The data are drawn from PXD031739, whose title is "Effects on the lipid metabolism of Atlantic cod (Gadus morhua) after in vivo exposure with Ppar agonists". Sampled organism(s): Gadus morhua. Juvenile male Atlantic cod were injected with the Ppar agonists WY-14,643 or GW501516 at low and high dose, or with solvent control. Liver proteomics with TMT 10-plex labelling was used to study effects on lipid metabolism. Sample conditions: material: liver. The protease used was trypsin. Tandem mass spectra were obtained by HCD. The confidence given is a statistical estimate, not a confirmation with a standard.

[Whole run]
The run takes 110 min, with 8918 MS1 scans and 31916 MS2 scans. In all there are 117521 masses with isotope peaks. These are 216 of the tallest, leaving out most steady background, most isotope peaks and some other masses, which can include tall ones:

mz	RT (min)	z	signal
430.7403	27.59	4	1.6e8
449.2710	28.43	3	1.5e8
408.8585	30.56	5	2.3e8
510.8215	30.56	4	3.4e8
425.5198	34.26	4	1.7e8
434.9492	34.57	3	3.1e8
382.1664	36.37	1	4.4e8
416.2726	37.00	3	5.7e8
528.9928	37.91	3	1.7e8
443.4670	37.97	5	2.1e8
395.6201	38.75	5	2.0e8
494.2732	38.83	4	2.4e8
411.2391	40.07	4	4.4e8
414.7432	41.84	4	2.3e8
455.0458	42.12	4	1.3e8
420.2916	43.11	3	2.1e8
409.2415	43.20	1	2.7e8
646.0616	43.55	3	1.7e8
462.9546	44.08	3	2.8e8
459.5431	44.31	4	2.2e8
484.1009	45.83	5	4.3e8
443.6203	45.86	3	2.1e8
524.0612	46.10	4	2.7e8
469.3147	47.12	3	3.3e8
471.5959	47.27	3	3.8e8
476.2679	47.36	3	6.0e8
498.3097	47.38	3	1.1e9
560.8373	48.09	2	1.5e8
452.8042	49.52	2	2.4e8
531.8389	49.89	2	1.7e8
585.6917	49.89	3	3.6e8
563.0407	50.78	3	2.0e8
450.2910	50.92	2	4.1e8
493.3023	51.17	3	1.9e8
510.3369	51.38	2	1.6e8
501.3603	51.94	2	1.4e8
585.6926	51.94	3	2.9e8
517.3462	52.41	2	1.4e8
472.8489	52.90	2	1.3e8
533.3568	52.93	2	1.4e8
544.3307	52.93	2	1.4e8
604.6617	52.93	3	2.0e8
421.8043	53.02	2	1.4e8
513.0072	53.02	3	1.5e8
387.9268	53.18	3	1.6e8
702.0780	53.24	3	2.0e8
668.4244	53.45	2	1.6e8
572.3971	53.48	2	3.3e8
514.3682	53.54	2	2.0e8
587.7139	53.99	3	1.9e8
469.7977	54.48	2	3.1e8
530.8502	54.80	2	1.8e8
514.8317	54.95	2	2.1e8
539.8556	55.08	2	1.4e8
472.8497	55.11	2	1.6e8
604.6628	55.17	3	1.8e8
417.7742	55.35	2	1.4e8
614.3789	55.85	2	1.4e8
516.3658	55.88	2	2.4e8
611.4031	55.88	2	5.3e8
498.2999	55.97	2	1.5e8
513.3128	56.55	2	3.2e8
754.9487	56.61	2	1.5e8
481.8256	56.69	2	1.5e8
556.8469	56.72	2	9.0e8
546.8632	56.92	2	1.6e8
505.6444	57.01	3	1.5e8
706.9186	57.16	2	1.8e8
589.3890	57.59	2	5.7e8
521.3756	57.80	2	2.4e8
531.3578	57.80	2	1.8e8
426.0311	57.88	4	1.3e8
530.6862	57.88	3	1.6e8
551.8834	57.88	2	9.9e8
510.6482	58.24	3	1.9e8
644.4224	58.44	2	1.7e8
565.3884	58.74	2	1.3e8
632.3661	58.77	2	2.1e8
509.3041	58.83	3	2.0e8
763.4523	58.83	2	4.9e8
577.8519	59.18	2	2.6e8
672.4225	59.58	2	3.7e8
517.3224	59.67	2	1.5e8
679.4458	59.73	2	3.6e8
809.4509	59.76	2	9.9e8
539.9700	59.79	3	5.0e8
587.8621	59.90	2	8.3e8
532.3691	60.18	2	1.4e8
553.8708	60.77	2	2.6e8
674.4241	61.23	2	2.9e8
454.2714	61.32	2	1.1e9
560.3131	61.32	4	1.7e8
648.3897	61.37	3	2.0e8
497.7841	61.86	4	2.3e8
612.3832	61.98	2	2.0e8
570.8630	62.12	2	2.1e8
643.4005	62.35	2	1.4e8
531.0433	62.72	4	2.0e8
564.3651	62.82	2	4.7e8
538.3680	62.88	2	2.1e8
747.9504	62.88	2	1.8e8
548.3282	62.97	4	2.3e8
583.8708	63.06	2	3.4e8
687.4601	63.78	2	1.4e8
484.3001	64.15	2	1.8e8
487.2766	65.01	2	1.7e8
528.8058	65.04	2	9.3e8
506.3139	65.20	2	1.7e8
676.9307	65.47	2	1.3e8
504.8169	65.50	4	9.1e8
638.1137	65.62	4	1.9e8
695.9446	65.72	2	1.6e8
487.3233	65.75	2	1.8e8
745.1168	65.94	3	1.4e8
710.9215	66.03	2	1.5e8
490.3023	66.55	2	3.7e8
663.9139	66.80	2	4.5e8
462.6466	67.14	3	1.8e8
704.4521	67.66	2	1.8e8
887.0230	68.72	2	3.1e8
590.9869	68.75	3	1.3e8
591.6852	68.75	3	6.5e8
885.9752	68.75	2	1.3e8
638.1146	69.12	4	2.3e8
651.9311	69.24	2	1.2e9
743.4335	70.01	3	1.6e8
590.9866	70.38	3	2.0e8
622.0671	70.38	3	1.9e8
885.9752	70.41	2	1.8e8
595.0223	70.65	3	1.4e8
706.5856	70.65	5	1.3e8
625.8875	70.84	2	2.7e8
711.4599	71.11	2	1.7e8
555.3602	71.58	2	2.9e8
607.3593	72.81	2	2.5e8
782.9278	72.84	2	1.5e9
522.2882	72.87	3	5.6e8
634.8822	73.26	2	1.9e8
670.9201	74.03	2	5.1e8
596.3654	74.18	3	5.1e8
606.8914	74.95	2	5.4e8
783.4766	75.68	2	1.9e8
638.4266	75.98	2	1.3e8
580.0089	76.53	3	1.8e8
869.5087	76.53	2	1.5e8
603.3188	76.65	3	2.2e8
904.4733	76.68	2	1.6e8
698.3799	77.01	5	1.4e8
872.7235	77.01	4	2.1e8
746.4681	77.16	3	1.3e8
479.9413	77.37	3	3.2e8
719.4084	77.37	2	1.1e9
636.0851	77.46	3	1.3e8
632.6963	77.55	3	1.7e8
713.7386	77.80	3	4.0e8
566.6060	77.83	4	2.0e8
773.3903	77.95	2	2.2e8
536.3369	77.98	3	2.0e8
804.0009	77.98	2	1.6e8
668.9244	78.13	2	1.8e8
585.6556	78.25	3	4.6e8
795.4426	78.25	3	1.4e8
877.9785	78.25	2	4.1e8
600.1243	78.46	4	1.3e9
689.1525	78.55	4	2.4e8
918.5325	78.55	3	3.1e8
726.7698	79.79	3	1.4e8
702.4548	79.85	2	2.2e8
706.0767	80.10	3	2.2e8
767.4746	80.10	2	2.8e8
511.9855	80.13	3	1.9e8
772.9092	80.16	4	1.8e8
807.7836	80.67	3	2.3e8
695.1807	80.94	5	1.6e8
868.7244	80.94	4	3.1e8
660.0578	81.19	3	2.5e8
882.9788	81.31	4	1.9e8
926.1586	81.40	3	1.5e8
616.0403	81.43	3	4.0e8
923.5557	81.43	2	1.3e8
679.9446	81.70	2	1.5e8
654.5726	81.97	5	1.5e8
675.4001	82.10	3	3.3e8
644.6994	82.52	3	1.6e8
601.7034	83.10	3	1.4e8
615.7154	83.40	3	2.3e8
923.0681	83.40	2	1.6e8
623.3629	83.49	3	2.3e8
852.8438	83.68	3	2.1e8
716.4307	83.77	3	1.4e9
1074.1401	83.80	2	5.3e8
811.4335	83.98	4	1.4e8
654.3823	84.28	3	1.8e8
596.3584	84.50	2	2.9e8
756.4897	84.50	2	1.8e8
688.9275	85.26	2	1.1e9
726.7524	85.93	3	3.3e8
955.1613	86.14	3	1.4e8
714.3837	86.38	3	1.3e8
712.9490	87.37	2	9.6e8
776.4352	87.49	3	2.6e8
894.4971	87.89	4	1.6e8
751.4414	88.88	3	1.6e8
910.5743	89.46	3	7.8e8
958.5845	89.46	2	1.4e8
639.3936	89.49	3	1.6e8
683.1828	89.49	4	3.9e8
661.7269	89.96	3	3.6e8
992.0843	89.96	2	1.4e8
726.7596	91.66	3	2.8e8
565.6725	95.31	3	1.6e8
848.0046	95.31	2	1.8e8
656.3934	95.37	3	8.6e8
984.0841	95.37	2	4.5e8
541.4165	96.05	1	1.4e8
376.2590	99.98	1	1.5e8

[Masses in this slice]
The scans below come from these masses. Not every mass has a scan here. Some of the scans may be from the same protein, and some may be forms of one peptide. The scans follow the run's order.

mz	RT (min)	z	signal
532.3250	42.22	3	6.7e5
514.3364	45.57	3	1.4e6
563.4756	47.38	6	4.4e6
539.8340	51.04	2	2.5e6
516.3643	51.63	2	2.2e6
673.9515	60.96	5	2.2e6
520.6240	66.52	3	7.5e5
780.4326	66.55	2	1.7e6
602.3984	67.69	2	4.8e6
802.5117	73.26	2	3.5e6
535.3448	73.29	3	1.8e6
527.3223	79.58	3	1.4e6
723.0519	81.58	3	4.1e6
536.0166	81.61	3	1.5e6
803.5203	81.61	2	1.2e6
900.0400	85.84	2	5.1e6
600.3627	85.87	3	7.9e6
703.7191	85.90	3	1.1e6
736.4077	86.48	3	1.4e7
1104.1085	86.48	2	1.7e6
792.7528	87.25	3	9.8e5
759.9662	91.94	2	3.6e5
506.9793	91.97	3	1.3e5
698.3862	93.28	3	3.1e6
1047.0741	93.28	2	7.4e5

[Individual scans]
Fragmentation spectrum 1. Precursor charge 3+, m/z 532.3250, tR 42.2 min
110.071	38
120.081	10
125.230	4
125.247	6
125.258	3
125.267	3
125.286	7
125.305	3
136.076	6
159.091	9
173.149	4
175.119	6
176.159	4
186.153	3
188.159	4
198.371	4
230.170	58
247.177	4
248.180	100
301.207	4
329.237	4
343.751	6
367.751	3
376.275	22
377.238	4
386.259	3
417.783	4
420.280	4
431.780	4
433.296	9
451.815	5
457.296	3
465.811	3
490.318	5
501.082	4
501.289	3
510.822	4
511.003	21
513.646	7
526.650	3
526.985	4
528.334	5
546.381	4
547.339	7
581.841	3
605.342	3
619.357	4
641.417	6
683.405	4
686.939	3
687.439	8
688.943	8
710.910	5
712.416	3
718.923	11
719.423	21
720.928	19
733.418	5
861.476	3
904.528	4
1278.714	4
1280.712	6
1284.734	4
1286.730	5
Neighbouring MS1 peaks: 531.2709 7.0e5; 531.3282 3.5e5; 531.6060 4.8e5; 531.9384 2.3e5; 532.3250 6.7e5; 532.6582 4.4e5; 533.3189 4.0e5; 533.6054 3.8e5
Identified fragments: 376.275 y1 | 433.296 y2 | 547.339 y3 | 733.418 y4 | 861.476 y5 | 377.238 b1 | 367.751 b2^2 | 431.780 b3^2 | 581.841 b5^2 | 526.650 prec-NH3^3 | 120.081 immonium F | 159.091 immonium W | 230.170 intact tag | 526.985 prec-NH3^3 13C
Leading candidate: [TMT6plex]-FK[TMT6plex]QWNGK[TMT6plex] 99%

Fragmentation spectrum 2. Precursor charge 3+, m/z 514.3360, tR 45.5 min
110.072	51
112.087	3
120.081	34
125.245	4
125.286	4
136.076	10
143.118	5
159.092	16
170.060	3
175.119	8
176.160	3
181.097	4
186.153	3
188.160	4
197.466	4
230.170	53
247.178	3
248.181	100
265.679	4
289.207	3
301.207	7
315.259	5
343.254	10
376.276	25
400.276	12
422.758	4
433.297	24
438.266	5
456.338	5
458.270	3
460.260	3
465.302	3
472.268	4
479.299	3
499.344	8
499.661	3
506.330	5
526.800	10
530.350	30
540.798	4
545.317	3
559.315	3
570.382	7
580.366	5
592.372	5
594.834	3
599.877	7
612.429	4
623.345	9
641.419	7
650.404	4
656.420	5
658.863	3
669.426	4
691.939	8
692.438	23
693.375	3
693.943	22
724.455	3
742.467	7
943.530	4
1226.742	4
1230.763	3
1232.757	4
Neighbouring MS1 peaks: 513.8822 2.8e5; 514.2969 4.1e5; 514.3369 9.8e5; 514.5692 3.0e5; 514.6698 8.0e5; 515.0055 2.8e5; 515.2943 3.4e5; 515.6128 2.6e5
Identified fragments: 376.276 y1 | 433.297 y2 | 530.350 y3 | 265.679 y3^2 | 400.276 y5^2 | 599.877 y9^2 | 343.254 b1 | 456.338 b2 | 570.382 b3 | 641.419 b4 | 742.467 b5 | 506.330 b7^2 | 669.426 y4-NH3 | 724.455 b5-H2O | 315.259 a1 | 112.087 immonium R-NH3 | 230.170 intact tag
Leading candidate: [TMT6plex]-LINATLRPGK[TMT6plex] 99%

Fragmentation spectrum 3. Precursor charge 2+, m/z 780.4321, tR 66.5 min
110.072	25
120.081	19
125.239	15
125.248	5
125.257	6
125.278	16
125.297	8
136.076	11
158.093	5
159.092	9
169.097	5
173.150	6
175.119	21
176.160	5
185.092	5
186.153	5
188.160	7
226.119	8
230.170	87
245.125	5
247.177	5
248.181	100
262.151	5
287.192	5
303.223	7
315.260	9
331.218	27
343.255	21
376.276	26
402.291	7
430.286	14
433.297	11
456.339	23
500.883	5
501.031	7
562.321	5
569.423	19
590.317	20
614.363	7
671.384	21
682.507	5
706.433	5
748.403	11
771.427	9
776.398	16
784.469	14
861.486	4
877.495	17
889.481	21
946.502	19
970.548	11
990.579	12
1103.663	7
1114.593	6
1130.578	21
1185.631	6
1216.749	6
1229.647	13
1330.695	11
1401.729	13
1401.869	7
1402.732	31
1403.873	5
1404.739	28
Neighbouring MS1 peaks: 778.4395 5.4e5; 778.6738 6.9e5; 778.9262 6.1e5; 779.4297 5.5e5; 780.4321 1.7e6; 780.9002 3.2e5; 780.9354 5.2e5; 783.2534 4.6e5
Identified fragments: 175.119 y1 | 262.151 y2 | 614.363 y6 | 671.384 y7 | 784.469 y8 | 970.548 y9 | 1130.578 y10 | 1229.647 y11 | 331.218 b1 | 430.286 b2 | 590.317 b3 | 776.398 b4 | 889.481 b5 | 946.502 b6 | 1114.593 b8 | 1185.631 b9 | 158.093 y1-NH3 | 245.125 y2-NH3 | 303.223 a1 | 402.291 a2 | 562.321 a3 | 748.403 a4 | 861.486 a5 | 771.427 prec-H2O^2 | 226.119 internal GPA | 159.092 immonium W | 230.170 intact tag
Leading candidate: [TMT6plex]-TVC[Carbamidomethyl]WLGPAAISR 99%

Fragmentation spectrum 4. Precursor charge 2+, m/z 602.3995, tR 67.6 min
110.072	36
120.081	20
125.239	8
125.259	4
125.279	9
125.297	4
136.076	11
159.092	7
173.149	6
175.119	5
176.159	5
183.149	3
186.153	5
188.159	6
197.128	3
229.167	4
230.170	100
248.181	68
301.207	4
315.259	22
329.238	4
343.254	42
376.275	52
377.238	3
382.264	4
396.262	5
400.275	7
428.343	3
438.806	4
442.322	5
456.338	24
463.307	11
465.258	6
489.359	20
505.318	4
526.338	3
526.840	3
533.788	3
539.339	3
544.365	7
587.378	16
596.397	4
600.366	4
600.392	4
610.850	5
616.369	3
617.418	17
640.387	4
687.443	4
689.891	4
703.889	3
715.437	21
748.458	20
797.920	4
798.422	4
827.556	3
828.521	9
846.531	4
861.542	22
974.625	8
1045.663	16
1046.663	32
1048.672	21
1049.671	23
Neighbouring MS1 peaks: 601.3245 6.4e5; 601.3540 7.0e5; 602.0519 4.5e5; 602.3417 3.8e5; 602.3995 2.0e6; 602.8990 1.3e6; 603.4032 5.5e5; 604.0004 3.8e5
Identified fragments: 376.275 y1 | 489.359 y2 | 617.418 y4 | 748.458 y5 | 861.542 y6 | 343.254 b1 | 456.338 b2 | 587.378 b3 | 715.437 b5 | 828.521 b6 | 600.392 y4-NH3 | 315.259 a1 | 428.343 a2 | 687.443 a5 | 230.170 intact tag
Leading candidate: [TMT6plex]-LIMAGLK[TMT6plex] 25%

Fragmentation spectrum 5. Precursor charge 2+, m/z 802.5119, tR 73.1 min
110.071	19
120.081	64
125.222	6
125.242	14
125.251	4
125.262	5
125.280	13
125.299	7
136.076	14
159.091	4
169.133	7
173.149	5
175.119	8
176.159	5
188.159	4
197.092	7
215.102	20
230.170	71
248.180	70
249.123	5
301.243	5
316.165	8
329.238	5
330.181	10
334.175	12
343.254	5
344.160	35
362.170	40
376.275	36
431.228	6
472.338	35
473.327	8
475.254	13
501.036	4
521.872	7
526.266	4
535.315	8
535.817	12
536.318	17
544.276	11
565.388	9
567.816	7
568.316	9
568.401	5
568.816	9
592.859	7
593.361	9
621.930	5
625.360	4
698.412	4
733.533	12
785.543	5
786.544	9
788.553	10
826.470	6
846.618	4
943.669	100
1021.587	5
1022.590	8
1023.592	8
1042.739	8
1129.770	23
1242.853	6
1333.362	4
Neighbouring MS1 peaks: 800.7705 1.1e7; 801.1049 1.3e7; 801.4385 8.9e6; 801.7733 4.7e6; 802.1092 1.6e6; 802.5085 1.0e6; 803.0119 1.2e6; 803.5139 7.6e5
Identified fragments: 376.275 y1 | 733.533 y2 | 846.618 y3 | 943.669 y4 | 1042.739 y5 | 521.872 y5^2 | 1129.770 y6 | 565.388 y6^2 | 1242.853 y7 | 621.930 y7^2 | 215.102 b2 | 362.170 b3 | 475.254 b4 | 197.092 b2-H2O | 344.160 b3-H2O | 544.276 b5-H2O | 334.175 a3 | 249.123 internal TF | 568.401 internal PLK[TMT6plex] | 120.081 immonium F | 230.170 intact tag
Leading candidate: [Acetyl]-ATFISVPLK[TMT6plex]K[TMT6plex] 99%

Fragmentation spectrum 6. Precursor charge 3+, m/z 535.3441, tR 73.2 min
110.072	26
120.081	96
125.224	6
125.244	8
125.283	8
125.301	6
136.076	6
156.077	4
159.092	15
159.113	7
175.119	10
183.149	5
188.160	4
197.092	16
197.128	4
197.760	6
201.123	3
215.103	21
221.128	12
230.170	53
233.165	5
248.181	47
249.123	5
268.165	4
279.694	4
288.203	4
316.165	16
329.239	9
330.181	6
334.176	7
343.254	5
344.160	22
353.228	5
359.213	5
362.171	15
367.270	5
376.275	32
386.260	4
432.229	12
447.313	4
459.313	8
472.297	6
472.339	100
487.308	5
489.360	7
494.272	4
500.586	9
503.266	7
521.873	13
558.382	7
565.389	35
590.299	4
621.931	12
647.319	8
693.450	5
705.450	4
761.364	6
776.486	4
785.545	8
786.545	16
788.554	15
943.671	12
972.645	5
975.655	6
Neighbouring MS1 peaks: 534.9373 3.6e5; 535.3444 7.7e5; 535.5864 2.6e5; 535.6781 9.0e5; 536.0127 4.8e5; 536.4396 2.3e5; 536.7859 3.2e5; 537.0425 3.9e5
The same neutral mass as scan 5, at another charge and at about the same time. The peaks in common include that scan's b2, b3, y1, y4, y5^2, y6^2 and y7^2.
Identified fragments: 376.275 y1 | 367.270 y2^2 | 943.671 y4 | 472.339 y4^2 | 521.873 y5^2 | 565.389 y6^2 | 621.931 y7^2 | 215.103 b2 | 362.171 b3 | 197.092 b2-H2O | 344.160 b3-H2O | 334.176 a3 | 197.128 internal VP | 201.123 internal IS | 221.128 internal TF-CO | 249.123 internal TF | 120.081 immonium F | 230.170 intact tag
Leading candidate: [Acetyl]-ATFISVPLK[TMT6plex]K[TMT6plex] 99%

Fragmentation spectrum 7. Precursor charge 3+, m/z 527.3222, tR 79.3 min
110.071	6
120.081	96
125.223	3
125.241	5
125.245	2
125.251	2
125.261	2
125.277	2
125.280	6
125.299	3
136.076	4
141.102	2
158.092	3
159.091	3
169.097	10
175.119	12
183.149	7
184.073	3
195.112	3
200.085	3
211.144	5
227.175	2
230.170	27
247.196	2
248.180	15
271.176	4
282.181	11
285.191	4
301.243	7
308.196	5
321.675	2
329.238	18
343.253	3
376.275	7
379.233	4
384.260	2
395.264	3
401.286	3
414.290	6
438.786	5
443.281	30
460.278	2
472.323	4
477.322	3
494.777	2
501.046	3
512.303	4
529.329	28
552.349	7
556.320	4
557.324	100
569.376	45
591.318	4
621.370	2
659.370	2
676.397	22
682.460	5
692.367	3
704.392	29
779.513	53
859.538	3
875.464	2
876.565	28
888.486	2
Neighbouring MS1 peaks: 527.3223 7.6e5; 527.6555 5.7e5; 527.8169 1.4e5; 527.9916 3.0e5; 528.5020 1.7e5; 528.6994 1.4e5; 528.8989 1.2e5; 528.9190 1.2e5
Identified fragments: 175.119 y1 | 401.286 y3 | 472.323 y4 | 569.376 y5 | 285.191 y5^2 | 682.460 y6 | 779.513 y7 | 876.565 y8 | 438.786 y8^2 | 329.238 b1 | 443.281 b2 | 557.324 b3 | 704.392 b4 | 158.092 y1-NH3 | 271.176 y2-NH3 | 384.260 y3-NH3 | 552.349 y5-NH3 | 859.538 y8-NH3 | 301.243 a1 | 529.329 a3 | 676.397 a4 | 141.102 internal PA-CO | 169.097 internal PA | 183.149 internal PL-CO | 195.112 internal PP | 211.144 internal PL | 227.175 internal IL | 282.181 internal LPA | 308.196 internal PPL | 379.233 internal PLPA | 395.264 internal LPAI | 120.081 immonium F | 230.170 intact tag
Leading candidate: [TMT6plex]-VNNFPPLPAILR 99%

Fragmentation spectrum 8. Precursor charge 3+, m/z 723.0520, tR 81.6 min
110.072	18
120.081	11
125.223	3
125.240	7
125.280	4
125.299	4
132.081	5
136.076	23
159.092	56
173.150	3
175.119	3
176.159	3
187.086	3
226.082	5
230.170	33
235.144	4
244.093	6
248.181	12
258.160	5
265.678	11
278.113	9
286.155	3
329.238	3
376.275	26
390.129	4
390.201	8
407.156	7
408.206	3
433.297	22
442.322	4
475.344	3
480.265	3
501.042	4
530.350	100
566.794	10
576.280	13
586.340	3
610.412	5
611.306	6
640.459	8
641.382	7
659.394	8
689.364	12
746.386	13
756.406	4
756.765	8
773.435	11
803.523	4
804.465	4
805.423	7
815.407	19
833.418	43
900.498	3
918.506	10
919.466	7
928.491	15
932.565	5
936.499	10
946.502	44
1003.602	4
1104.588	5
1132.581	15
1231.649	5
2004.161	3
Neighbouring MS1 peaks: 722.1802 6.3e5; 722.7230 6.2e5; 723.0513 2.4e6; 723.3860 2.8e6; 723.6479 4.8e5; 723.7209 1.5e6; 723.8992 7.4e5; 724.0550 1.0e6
Identified fragments: 376.275 y1 | 433.297 y2 | 530.350 y3 | 265.678 y3^2 | 659.394 y4 | 773.435 y5 | 936.499 y6 | 390.201 b1 | 576.280 b2 | 689.364 b3 | 746.386 b4 | 833.418 b5 | 946.502 b6 | 1132.581 b7 | 1231.649 b8 | 641.382 y4-H2O | 756.406 y5-NH3 | 919.466 y6-NH3 | 815.407 b5-H2O | 928.491 b6-H2O | 805.423 a5 | 918.506 a6 | 1104.588 a7 | 226.082 internal NE-H2O | 244.093 internal NE | 258.160 internal WV-CO | 278.113 internal YN | 286.155 internal WV | 407.156 internal YNE | 136.076 immonium Y | 159.092 immonium W | 230.170 intact tag
Leading candidate: [TMT6plex]-C[Carbamidomethyl]WLGSIWVYNEPGK[TMT6plex] 99%

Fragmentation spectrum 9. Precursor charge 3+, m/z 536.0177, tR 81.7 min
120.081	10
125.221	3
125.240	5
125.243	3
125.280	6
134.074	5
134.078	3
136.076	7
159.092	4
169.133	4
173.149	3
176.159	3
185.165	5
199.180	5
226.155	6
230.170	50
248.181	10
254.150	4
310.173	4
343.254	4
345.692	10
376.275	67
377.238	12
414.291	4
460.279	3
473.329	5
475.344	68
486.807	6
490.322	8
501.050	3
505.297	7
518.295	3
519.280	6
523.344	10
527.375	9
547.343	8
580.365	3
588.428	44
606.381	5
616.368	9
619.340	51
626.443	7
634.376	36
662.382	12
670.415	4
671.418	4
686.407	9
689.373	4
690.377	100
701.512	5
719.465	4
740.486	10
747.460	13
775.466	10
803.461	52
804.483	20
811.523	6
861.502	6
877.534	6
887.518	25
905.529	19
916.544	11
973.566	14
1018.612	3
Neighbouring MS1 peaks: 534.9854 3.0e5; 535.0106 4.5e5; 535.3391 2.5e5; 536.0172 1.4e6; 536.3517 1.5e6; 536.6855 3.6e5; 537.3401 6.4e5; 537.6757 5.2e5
Identified fragments: 376.275 y1 | 475.344 y2 | 588.428 y3 | 701.512 y4 | 377.238 b1 | 490.322 b2 | 547.343 b3 | 634.376 b4 | 747.460 b5 | 804.483 b6 | 905.529 b7 | 1018.612 b8 | 616.368 b4-H2O | 887.518 b7-H2O | 606.381 a4 | 719.465 a5 | 877.534 a7 | 120.081 immonium F | 230.170 intact tag
Leading candidate: [TMT6plex]-FLGSLGTIIVK[TMT6plex] 99%

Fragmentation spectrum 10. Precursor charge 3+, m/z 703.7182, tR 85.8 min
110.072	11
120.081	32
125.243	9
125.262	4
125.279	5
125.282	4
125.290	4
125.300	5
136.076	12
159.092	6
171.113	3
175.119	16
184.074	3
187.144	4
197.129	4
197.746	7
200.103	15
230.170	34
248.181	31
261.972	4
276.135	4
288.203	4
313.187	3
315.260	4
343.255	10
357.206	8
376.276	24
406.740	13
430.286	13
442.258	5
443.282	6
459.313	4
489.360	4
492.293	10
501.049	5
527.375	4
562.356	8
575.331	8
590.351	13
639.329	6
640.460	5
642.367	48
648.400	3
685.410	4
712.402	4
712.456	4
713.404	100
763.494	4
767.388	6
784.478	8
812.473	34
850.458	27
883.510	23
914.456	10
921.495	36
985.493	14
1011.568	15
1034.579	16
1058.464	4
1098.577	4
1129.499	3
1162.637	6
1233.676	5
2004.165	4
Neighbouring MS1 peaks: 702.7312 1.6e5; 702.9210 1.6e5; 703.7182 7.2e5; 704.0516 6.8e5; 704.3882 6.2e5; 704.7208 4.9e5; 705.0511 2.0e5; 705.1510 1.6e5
Identified fragments: 175.119 y1 | 288.203 y2 | 492.293 y4 | 639.329 y5 | 767.388 y6 | 914.456 y7 | 985.493 y8 | 1098.577 y9 | 343.255 b1 | 430.286 b2 | 642.367 b4 | 713.404 b5 | 812.473 b6 | 883.510 b7 | 1011.568 b8 | 575.331 y5-CH4SO | 850.458 y7-CH4SO | 921.495 y8-CH4SO | 1034.579 y9-CH4SO | 1162.637 y10-CH4SO | 1233.676 y11-CH4SO | 315.260 a1 | 685.410 a5 | 784.478 a6 | 171.113 internal AV | 200.103 internal AQ | 276.135 internal FQ | 313.187 internal AQL | 120.081 immonium F | 230.170 intact tag
Leading candidate: [TMT6plex]-LSPDAVAQLAFQM[Oxidation]GFLR 99%

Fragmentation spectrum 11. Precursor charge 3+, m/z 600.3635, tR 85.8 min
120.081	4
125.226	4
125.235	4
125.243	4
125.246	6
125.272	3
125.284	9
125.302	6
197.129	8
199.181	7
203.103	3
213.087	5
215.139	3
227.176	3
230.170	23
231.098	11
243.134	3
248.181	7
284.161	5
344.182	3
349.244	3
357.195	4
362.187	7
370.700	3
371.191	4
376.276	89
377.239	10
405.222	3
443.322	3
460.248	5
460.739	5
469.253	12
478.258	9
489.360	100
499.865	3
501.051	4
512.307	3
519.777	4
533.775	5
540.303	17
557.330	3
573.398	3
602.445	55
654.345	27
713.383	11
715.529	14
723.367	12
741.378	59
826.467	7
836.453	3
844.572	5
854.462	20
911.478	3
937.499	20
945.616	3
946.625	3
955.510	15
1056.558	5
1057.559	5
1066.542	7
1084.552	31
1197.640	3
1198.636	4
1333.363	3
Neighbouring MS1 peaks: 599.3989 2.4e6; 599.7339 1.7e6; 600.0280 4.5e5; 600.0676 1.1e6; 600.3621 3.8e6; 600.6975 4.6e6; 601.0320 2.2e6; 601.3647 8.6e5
Identified fragments: 376.276 y1 | 489.360 y2 | 602.445 y3 | 715.529 y4 | 844.572 y5 | 945.616 y6 | 377.239 b1 | 540.303 b2 | 654.345 b3 | 741.378 b4 | 854.462 b5 | 955.510 b6 | 1084.552 b7 | 1197.640 b8 | 723.367 b4-H2O | 836.453 b5-H2O | 937.499 b6-H2O | 1066.542 b7-H2O | 349.244 a1 | 512.307 a2 | 713.383 a4 | 826.467 a5 | 1056.558 a7 | 197.129 internal LT-H2O | 199.181 internal IL-CO | 203.103 internal TE-CO | 213.087 internal TE-H2O | 215.139 internal LT | 227.176 internal IL | 231.098 internal TE | 243.134 internal EI | 344.182 internal LTE | 120.081 immonium F | 230.170 intact tag | 946.625 y6 13C | 1057.559 a7 13C | 1198.636 b8 13C
Leading candidate: [TMT6plex]-FYNSLTEILLK[TMT6plex] 99%

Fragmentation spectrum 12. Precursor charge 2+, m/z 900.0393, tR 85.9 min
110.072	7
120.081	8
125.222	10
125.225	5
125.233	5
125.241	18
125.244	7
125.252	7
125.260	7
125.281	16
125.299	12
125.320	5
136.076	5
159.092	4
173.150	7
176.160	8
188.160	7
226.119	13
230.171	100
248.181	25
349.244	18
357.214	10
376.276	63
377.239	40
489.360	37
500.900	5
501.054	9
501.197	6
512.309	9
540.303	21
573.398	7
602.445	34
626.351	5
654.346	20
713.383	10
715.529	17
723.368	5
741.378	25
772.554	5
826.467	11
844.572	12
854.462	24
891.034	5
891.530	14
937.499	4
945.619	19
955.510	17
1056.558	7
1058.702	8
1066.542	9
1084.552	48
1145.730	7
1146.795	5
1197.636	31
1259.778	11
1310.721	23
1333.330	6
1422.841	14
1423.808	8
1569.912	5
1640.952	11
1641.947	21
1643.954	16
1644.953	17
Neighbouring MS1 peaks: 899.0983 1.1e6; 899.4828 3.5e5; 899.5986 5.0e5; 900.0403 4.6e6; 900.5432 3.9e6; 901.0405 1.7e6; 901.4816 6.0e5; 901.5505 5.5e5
Same neutral mass as scan 11, at another charge and at about the same time. The peaks in common include that scan's b7, b8, y1, y2, y3, y4, y5 and y6.
Identified fragments: 376.276 y1 | 489.360 y2 | 602.445 y3 | 715.529 y4 | 844.572 y5 | 945.619 y6 | 1058.702 y7 | 1145.730 y8 | 1259.778 y9 | 1422.841 y10 | 377.239 b1 | 540.303 b2 | 654.346 b3 | 741.378 b4 | 854.462 b5 | 955.510 b6 | 1084.552 b7 | 1197.636 b8 | 1310.721 b9 | 1423.808 b10 | 723.368 b4-H2O | 937.499 b6-H2O | 1066.542 b7-H2O | 349.244 a1 | 512.309 a2 | 626.351 a3 | 713.383 a4 | 826.467 a5 | 1056.558 a7 | 891.034 prec-H2O^2 | 891.530 prec-NH3^2 | 120.081 immonium F | 136.076 immonium Y | 230.171 intact tag
Leading candidate: [TMT6plex]-FYNSLTEILLK[TMT6plex] 99%

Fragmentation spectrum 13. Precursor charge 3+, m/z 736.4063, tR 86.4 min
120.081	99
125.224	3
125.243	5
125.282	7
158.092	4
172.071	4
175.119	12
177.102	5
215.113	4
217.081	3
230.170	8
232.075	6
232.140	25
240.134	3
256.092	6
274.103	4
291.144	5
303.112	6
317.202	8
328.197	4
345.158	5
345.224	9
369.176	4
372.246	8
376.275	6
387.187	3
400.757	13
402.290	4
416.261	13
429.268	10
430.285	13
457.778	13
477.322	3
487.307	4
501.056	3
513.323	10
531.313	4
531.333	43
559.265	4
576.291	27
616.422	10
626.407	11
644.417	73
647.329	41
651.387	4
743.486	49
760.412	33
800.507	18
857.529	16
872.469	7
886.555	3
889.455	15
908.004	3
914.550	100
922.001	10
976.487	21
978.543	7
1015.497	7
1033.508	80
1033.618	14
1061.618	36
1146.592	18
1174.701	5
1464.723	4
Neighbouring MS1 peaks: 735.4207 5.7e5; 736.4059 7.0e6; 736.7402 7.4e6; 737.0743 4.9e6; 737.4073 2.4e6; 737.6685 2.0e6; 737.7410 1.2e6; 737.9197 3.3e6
Identified fragments: 175.119 y1 | 232.140 y2 | 345.224 y3 | 416.261 y4 | 576.291 y5 | 647.329 y6 | 760.412 y7 | 889.455 y8 | 976.487 y9 | 1033.508 y10 | 1146.592 y11 | 1464.723 y15 | 317.202 b1 | 430.285 b2 | 531.333 b3 | 644.417 b4 | 743.486 b5 | 800.507 b6 | 857.529 b7 | 914.550 b8 | 1061.618 b9 | 1174.701 b10 | 158.092 y1-NH3 | 215.113 y2-NH3 | 328.197 y3-NH3 | 559.265 y5-NH3 | 1015.497 y10-H2O | 513.323 b3-H2O | 626.407 b4-H2O | 402.290 a2 | 616.422 a4 | 886.555 a8 | 1033.618 a9 | 172.071 internal GGG | 217.081 internal SE | 232.075 internal AC[Carbamidomethyl] | 256.092 internal GSE-H2O | 274.103 internal GSE | 303.112 internal AC[Carbamidomethyl]A | 345.158 internal LAC[Carbamidomethyl] | 387.187 internal LGSE | 120.081 immonium F | 230.170 intact tag
Leading candidate: [TMT6plex]-SITIVGGGFLGSELAC[Carbamidomethyl]ALGR 99%

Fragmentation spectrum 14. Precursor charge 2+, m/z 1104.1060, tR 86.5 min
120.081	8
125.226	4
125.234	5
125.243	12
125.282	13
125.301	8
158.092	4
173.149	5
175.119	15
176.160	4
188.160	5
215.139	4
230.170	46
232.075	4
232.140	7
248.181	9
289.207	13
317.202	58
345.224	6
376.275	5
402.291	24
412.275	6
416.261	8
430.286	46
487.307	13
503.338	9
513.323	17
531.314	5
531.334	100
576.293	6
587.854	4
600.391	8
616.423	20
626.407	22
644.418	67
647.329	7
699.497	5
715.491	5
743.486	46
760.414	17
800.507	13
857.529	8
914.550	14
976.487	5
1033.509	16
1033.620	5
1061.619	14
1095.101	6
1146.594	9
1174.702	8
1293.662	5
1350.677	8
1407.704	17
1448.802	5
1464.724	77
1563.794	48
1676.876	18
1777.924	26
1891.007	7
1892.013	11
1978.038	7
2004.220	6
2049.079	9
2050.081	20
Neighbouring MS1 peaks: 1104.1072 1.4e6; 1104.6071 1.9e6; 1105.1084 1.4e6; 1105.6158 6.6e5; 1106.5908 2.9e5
The same neutral mass as scan 13, at another charge and at about the same time. Shared peaks include scan 13's y4, y5, y6, y7, y9, y10, y11 and y15.
Identified fragments: 175.119 y1 | 232.140 y2 | 345.224 y3 | 416.261 y4 | 576.293 y5 | 647.329 y6 | 760.414 y7 | 976.487 y9 | 1033.509 y10 | 1146.594 y11 | 1293.662 y12 | 1350.677 y13 | 1407.704 y14 | 1464.724 y15 | 1563.794 y16 | 1676.876 y17 | 1777.924 y18 | 1891.007 y19 | 317.202 b1 | 430.286 b2 | 531.334 b3 | 644.418 b4 | 743.486 b5 | 800.507 b6 | 857.529 b7 | 914.550 b8 | 1061.619 b9 | 1174.702 b10 | 158.092 y1-NH3 | 412.275 b2-H2O | 513.323 b3-H2O | 626.407 b4-H2O | 289.207 a1 | 402.291 a2 | 503.338 a3 | 616.423 a4 | 715.491 a5 | 1033.620 a9 | 1095.101 prec-H2O^2 | 215.139 internal IT | 232.075 internal AC[Carbamidomethyl] | 120.081 immonium F | 230.170 intact tag | 1892.013 y19 13C
Leading candidate: [TMT6plex]-SITIVGGGFLGSELAC[Carbamidomethyl]ALGR 99%

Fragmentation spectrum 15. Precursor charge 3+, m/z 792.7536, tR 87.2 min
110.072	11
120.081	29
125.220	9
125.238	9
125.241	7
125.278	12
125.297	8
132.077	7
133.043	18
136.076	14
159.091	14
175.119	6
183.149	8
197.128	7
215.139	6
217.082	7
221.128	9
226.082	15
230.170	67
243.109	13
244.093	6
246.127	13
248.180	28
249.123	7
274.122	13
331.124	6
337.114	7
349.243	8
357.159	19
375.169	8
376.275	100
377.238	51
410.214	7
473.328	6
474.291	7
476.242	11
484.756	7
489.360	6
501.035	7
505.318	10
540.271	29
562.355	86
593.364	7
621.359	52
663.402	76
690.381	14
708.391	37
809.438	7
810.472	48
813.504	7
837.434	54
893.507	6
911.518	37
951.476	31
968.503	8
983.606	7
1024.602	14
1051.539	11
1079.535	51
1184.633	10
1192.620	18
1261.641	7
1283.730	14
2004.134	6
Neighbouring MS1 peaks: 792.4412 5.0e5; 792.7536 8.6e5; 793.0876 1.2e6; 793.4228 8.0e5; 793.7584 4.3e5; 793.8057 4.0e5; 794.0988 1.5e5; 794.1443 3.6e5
Identified fragments: 376.275 y1 | 562.355 y2 | 663.402 y3 | 810.472 y4 | 911.518 y5 | 1024.602 y6 | 1184.633 y7 | 377.238 b1 | 474.291 b2 | 621.359 b3 | 708.391 b4 | 837.434 b5 | 951.476 b6 | 1079.535 b7 | 1192.620 b8 | 893.507 y5-H2O | 690.381 b4-H2O | 349.243 a1 | 593.364 a3 | 809.438 a5 | 1051.539 a7 | 197.128 internal LT-H2O | 215.139 internal LT | 217.082 internal SE | 221.128 internal TF-CO | 226.082 internal EN-H2O | 243.109 internal NQ | 244.093 internal EN | 246.127 internal LC[Carbamidomethyl]-CO | 249.123 internal TF | 274.122 internal LC[Carbamidomethyl] | 331.124 internal SEN | 357.159 internal C[Carbamidomethyl]LT-H2O | 375.169 internal C[Carbamidomethyl]LT | 120.081 immonium F | 133.043 immonium C(cam) | 159.091 immonium W | 230.170 intact tag
Leading candidate: [TMT6plex]-FPFSENQLC[Carbamidomethyl]LTFTWK[TMT6plex] 99%

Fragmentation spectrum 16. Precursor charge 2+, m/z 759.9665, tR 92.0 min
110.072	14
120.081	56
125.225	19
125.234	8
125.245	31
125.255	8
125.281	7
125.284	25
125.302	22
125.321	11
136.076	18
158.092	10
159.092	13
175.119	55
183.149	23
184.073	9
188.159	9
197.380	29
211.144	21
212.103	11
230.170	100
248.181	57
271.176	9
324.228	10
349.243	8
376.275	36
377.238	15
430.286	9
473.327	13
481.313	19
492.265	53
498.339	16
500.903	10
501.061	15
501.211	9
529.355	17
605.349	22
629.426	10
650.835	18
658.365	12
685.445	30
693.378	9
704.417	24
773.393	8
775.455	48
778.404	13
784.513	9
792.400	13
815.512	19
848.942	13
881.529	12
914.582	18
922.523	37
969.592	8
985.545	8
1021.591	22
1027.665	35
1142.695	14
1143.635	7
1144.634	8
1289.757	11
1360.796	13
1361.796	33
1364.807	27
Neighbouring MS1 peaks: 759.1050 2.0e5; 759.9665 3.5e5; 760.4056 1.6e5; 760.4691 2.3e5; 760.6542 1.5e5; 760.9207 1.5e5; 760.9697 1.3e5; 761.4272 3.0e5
Identified fragments: 175.119 y1 | 498.339 y4 | 815.512 y7 | 914.582 y8 | 1027.665 y9 | 1142.695 y10 | 377.238 b1 | 492.265 b2 | 605.349 b3 | 704.417 b4 | 775.455 b5 | 922.523 b6 | 1021.591 b7 | 158.092 y1-NH3 | 271.176 y2-NH3 | 481.313 y4-NH3 | 349.243 a1 | 324.228 internal PLL | 120.081 immonium F | 230.170 intact tag
Leading candidate: [TMT6plex]-FDLVAFVPLLR 99%

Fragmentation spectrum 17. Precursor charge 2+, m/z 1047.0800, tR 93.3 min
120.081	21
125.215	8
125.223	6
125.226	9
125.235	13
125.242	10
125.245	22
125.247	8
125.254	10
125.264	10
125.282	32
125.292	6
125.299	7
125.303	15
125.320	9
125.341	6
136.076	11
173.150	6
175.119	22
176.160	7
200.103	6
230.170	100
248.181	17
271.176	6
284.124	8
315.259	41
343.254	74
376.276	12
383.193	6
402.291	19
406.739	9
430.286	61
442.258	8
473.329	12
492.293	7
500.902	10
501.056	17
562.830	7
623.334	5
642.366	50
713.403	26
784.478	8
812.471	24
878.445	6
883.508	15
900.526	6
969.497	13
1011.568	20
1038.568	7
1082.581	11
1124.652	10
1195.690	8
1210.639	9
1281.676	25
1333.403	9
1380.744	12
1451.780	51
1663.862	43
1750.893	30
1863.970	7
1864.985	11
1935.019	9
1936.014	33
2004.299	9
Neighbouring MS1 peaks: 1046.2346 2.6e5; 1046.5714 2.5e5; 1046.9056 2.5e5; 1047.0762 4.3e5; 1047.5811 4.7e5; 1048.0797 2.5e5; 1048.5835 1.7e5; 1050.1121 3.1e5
Compared with scan 10, the neutral mass is about 15.99 Da lighter. Recurring here: scan 10's b2, b4, b5, b6, b7, b8, y1 and y4. Moved by the same mass: scan 10's y5 to 623.334, y8 to 969.497, y9 to 1082.581.
Identified fragments: 175.119 y1 | 492.293 y4 | 623.334 y5 | 969.497 y8 | 1082.581 y9 | 1210.639 y10 | 1281.676 y11 | 1380.744 y12 | 1451.780 y13 | 1663.862 y15 | 1750.893 y16 | 343.254 b1 | 430.286 b2 | 642.366 b4 | 713.403 b5 | 812.471 b6 | 883.508 b7 | 1011.568 b8 | 1124.652 b9 | 1195.690 b10 | 271.176 y2-NH3 | 315.259 a1 | 402.291 a2 | 784.478 a6 | 1038.568 prec-NH3^2 | 200.103 internal AQ | 284.124 internal PDA | 383.193 internal PDAV | 120.081 immonium F | 230.170 intact tag
Leading candidate: [TMT6plex]-LSPDAVAQLAFQMGFLR 90%

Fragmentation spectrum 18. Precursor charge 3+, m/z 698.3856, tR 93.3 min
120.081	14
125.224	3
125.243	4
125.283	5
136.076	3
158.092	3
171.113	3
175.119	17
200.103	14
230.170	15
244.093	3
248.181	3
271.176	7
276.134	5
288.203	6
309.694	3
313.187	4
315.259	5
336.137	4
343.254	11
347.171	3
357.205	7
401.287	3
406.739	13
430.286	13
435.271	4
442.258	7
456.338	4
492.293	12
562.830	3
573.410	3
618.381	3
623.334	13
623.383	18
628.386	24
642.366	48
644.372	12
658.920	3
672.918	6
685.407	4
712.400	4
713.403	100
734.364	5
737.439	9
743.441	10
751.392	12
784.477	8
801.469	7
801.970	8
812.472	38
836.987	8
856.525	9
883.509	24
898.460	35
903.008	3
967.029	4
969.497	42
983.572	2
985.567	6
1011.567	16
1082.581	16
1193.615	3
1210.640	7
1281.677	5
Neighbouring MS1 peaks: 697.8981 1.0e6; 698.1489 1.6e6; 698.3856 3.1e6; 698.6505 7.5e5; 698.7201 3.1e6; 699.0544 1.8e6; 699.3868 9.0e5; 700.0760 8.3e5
The same neutral mass as scan 17, at another charge and at about the same time. The peaks in common include that scan's b8, y1, y4, y5, y8, y9, y10 and y11.
Identified fragments: 175.119 y1 | 288.203 y2 | 435.271 y3 | 492.293 y4 | 623.334 y5 | 751.392 y6 | 898.460 y7 | 969.497 y8 | 1082.581 y9 | 1210.640 y10 | 1281.677 y11 | 343.254 b1 | 430.286 b2 | 642.366 b4 | 713.403 b5 | 812.472 b6 | 883.509 b7 | 1011.567 b8 | 158.092 y1-NH3 | 271.176 y2-NH3 | 734.364 y6-NH3 | 1193.615 y10-NH3 | 315.259 a1 | 685.407 a5 | 784.477 a6 | 983.572 a8 | 171.113 internal AV | 200.103 internal AQ | 276.134 internal FQ | 313.187 internal AQL | 336.137 internal MGF | 347.171 internal AFQ | 120.081 immonium F | 230.170 intact tag
Leading candidate: [TMT6plex]-LSPDAVAQLAFQMGFLR 99%
Likely also present: [TMT6plex]-IIGDPYK[TMT6plex]VEQAMELVNEILR, charge 4, m/z 697.90; its peaks: 401.287 y3 | 456.338 b2 | 628.386 b4 | 644.372 y5 | 743.441 y6 | 856.525 y7 | 985.567 y8

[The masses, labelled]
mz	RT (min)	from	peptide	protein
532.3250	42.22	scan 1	[TMT6plex]-FK[TMT6plex]QWNGK[TMT6plex]	aifm1
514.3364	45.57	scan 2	[TMT6plex]-LINATLRPGK[TMT6plex]	mtmr9
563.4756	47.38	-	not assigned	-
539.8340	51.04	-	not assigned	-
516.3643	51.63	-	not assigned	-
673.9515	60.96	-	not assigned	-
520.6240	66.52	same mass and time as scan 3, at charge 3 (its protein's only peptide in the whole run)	[TMT6plex]-TVC[Carbamidomethyl]WLGPAAISR	Clu domain-containing protein (A0A8C4Z516) (rests on one peptide)
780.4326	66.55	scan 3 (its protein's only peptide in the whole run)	[TMT6plex]-TVC[Carbamidomethyl]WLGPAAISR	Clu domain-containing protein (A0A8C4Z516) (rests on one peptide)
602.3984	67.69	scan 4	[TMT6plex]-LIMAGLK[TMT6plex] (only a guess)	-
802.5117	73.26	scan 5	[Acetyl]-ATFISVPLK[TMT6plex]K[TMT6plex]	Programmed cell death 6 interacting protein (A0A8C5AMS0)
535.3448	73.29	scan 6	[Acetyl]-ATFISVPLK[TMT6plex]K[TMT6plex]	Programmed cell death 6 interacting protein (A0A8C5AMS0)
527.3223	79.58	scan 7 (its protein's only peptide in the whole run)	[TMT6plex]-VNNFPPLPAILR	scamp4 (rests on one peptide)
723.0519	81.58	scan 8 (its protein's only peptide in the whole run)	[TMT6plex]-C[Carbamidomethyl]WLGSIWVYNEPGK[TMT6plex]	wdr77 (rests on one peptide)
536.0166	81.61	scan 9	[TMT6plex]-FLGSLGTIIVK[TMT6plex]	mtmr9
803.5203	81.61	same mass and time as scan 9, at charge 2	[TMT6plex]-FLGSLGTIIVK[TMT6plex]	mtmr9
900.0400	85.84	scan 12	[TMT6plex]-FYNSLTEILLK[TMT6plex]	Programmed cell death 6 interacting protein (A0A8C5AMS0)
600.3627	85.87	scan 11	[TMT6plex]-FYNSLTEILLK[TMT6plex]	Programmed cell death 6 interacting protein (A0A8C5AMS0)
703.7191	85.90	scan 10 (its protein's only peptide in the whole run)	[TMT6plex]-LSPDAVAQLAFQM[Oxidation]GFLR	cpt2 (rests on one peptide)
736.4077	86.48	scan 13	[TMT6plex]-SITIVGGGFLGSELAC[Carbamidomethyl]ALGR	aifm1
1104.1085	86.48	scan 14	[TMT6plex]-SITIVGGGFLGSELAC[Carbamidomethyl]ALGR	aifm1
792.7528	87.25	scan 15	[TMT6plex]-FPFSENQLC[Carbamidomethyl]LTFTWK[TMT6plex]	Programmed cell death 6 interacting protein (A0A8C5AMS0)
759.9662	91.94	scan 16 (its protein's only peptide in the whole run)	[TMT6plex]-FDLVAFVPLLR	vac14 (rests on one peptide)
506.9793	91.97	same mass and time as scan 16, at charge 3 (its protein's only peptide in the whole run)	[TMT6plex]-FDLVAFVPLLR	vac14 (rests on one peptide)
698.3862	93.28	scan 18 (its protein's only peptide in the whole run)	[TMT6plex]-LSPDAVAQLAFQMGFLR	cpt2 (rests on one peptide)
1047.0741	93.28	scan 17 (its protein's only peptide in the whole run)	[TMT6plex]-LSPDAVAQLAFQMGFLR	cpt2 (rests on one peptide)

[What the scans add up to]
- Scans 1, 13 and 14: 2 peptides of Apoptosis-inducing factor 1, mitochondrial (aifm1, A0A8C5FWR8). These scans cover residues 379-385 and 488-507 of its 797 residues.
- Scans 2 and 9: 2 peptides of Myotubularin related protein 9 (mtmr9, A0A8C4ZB37). These scans cover residues 62-72 and 220-229 of its 549 residues.
- Scans 5, 6, 11, 12 and 15: 3 peptides of Programmed cell death 6 interacting protein (A0A8C5AMS0). These scans cover residues 2-11, 81-95 and 680-690 of its 904 residues.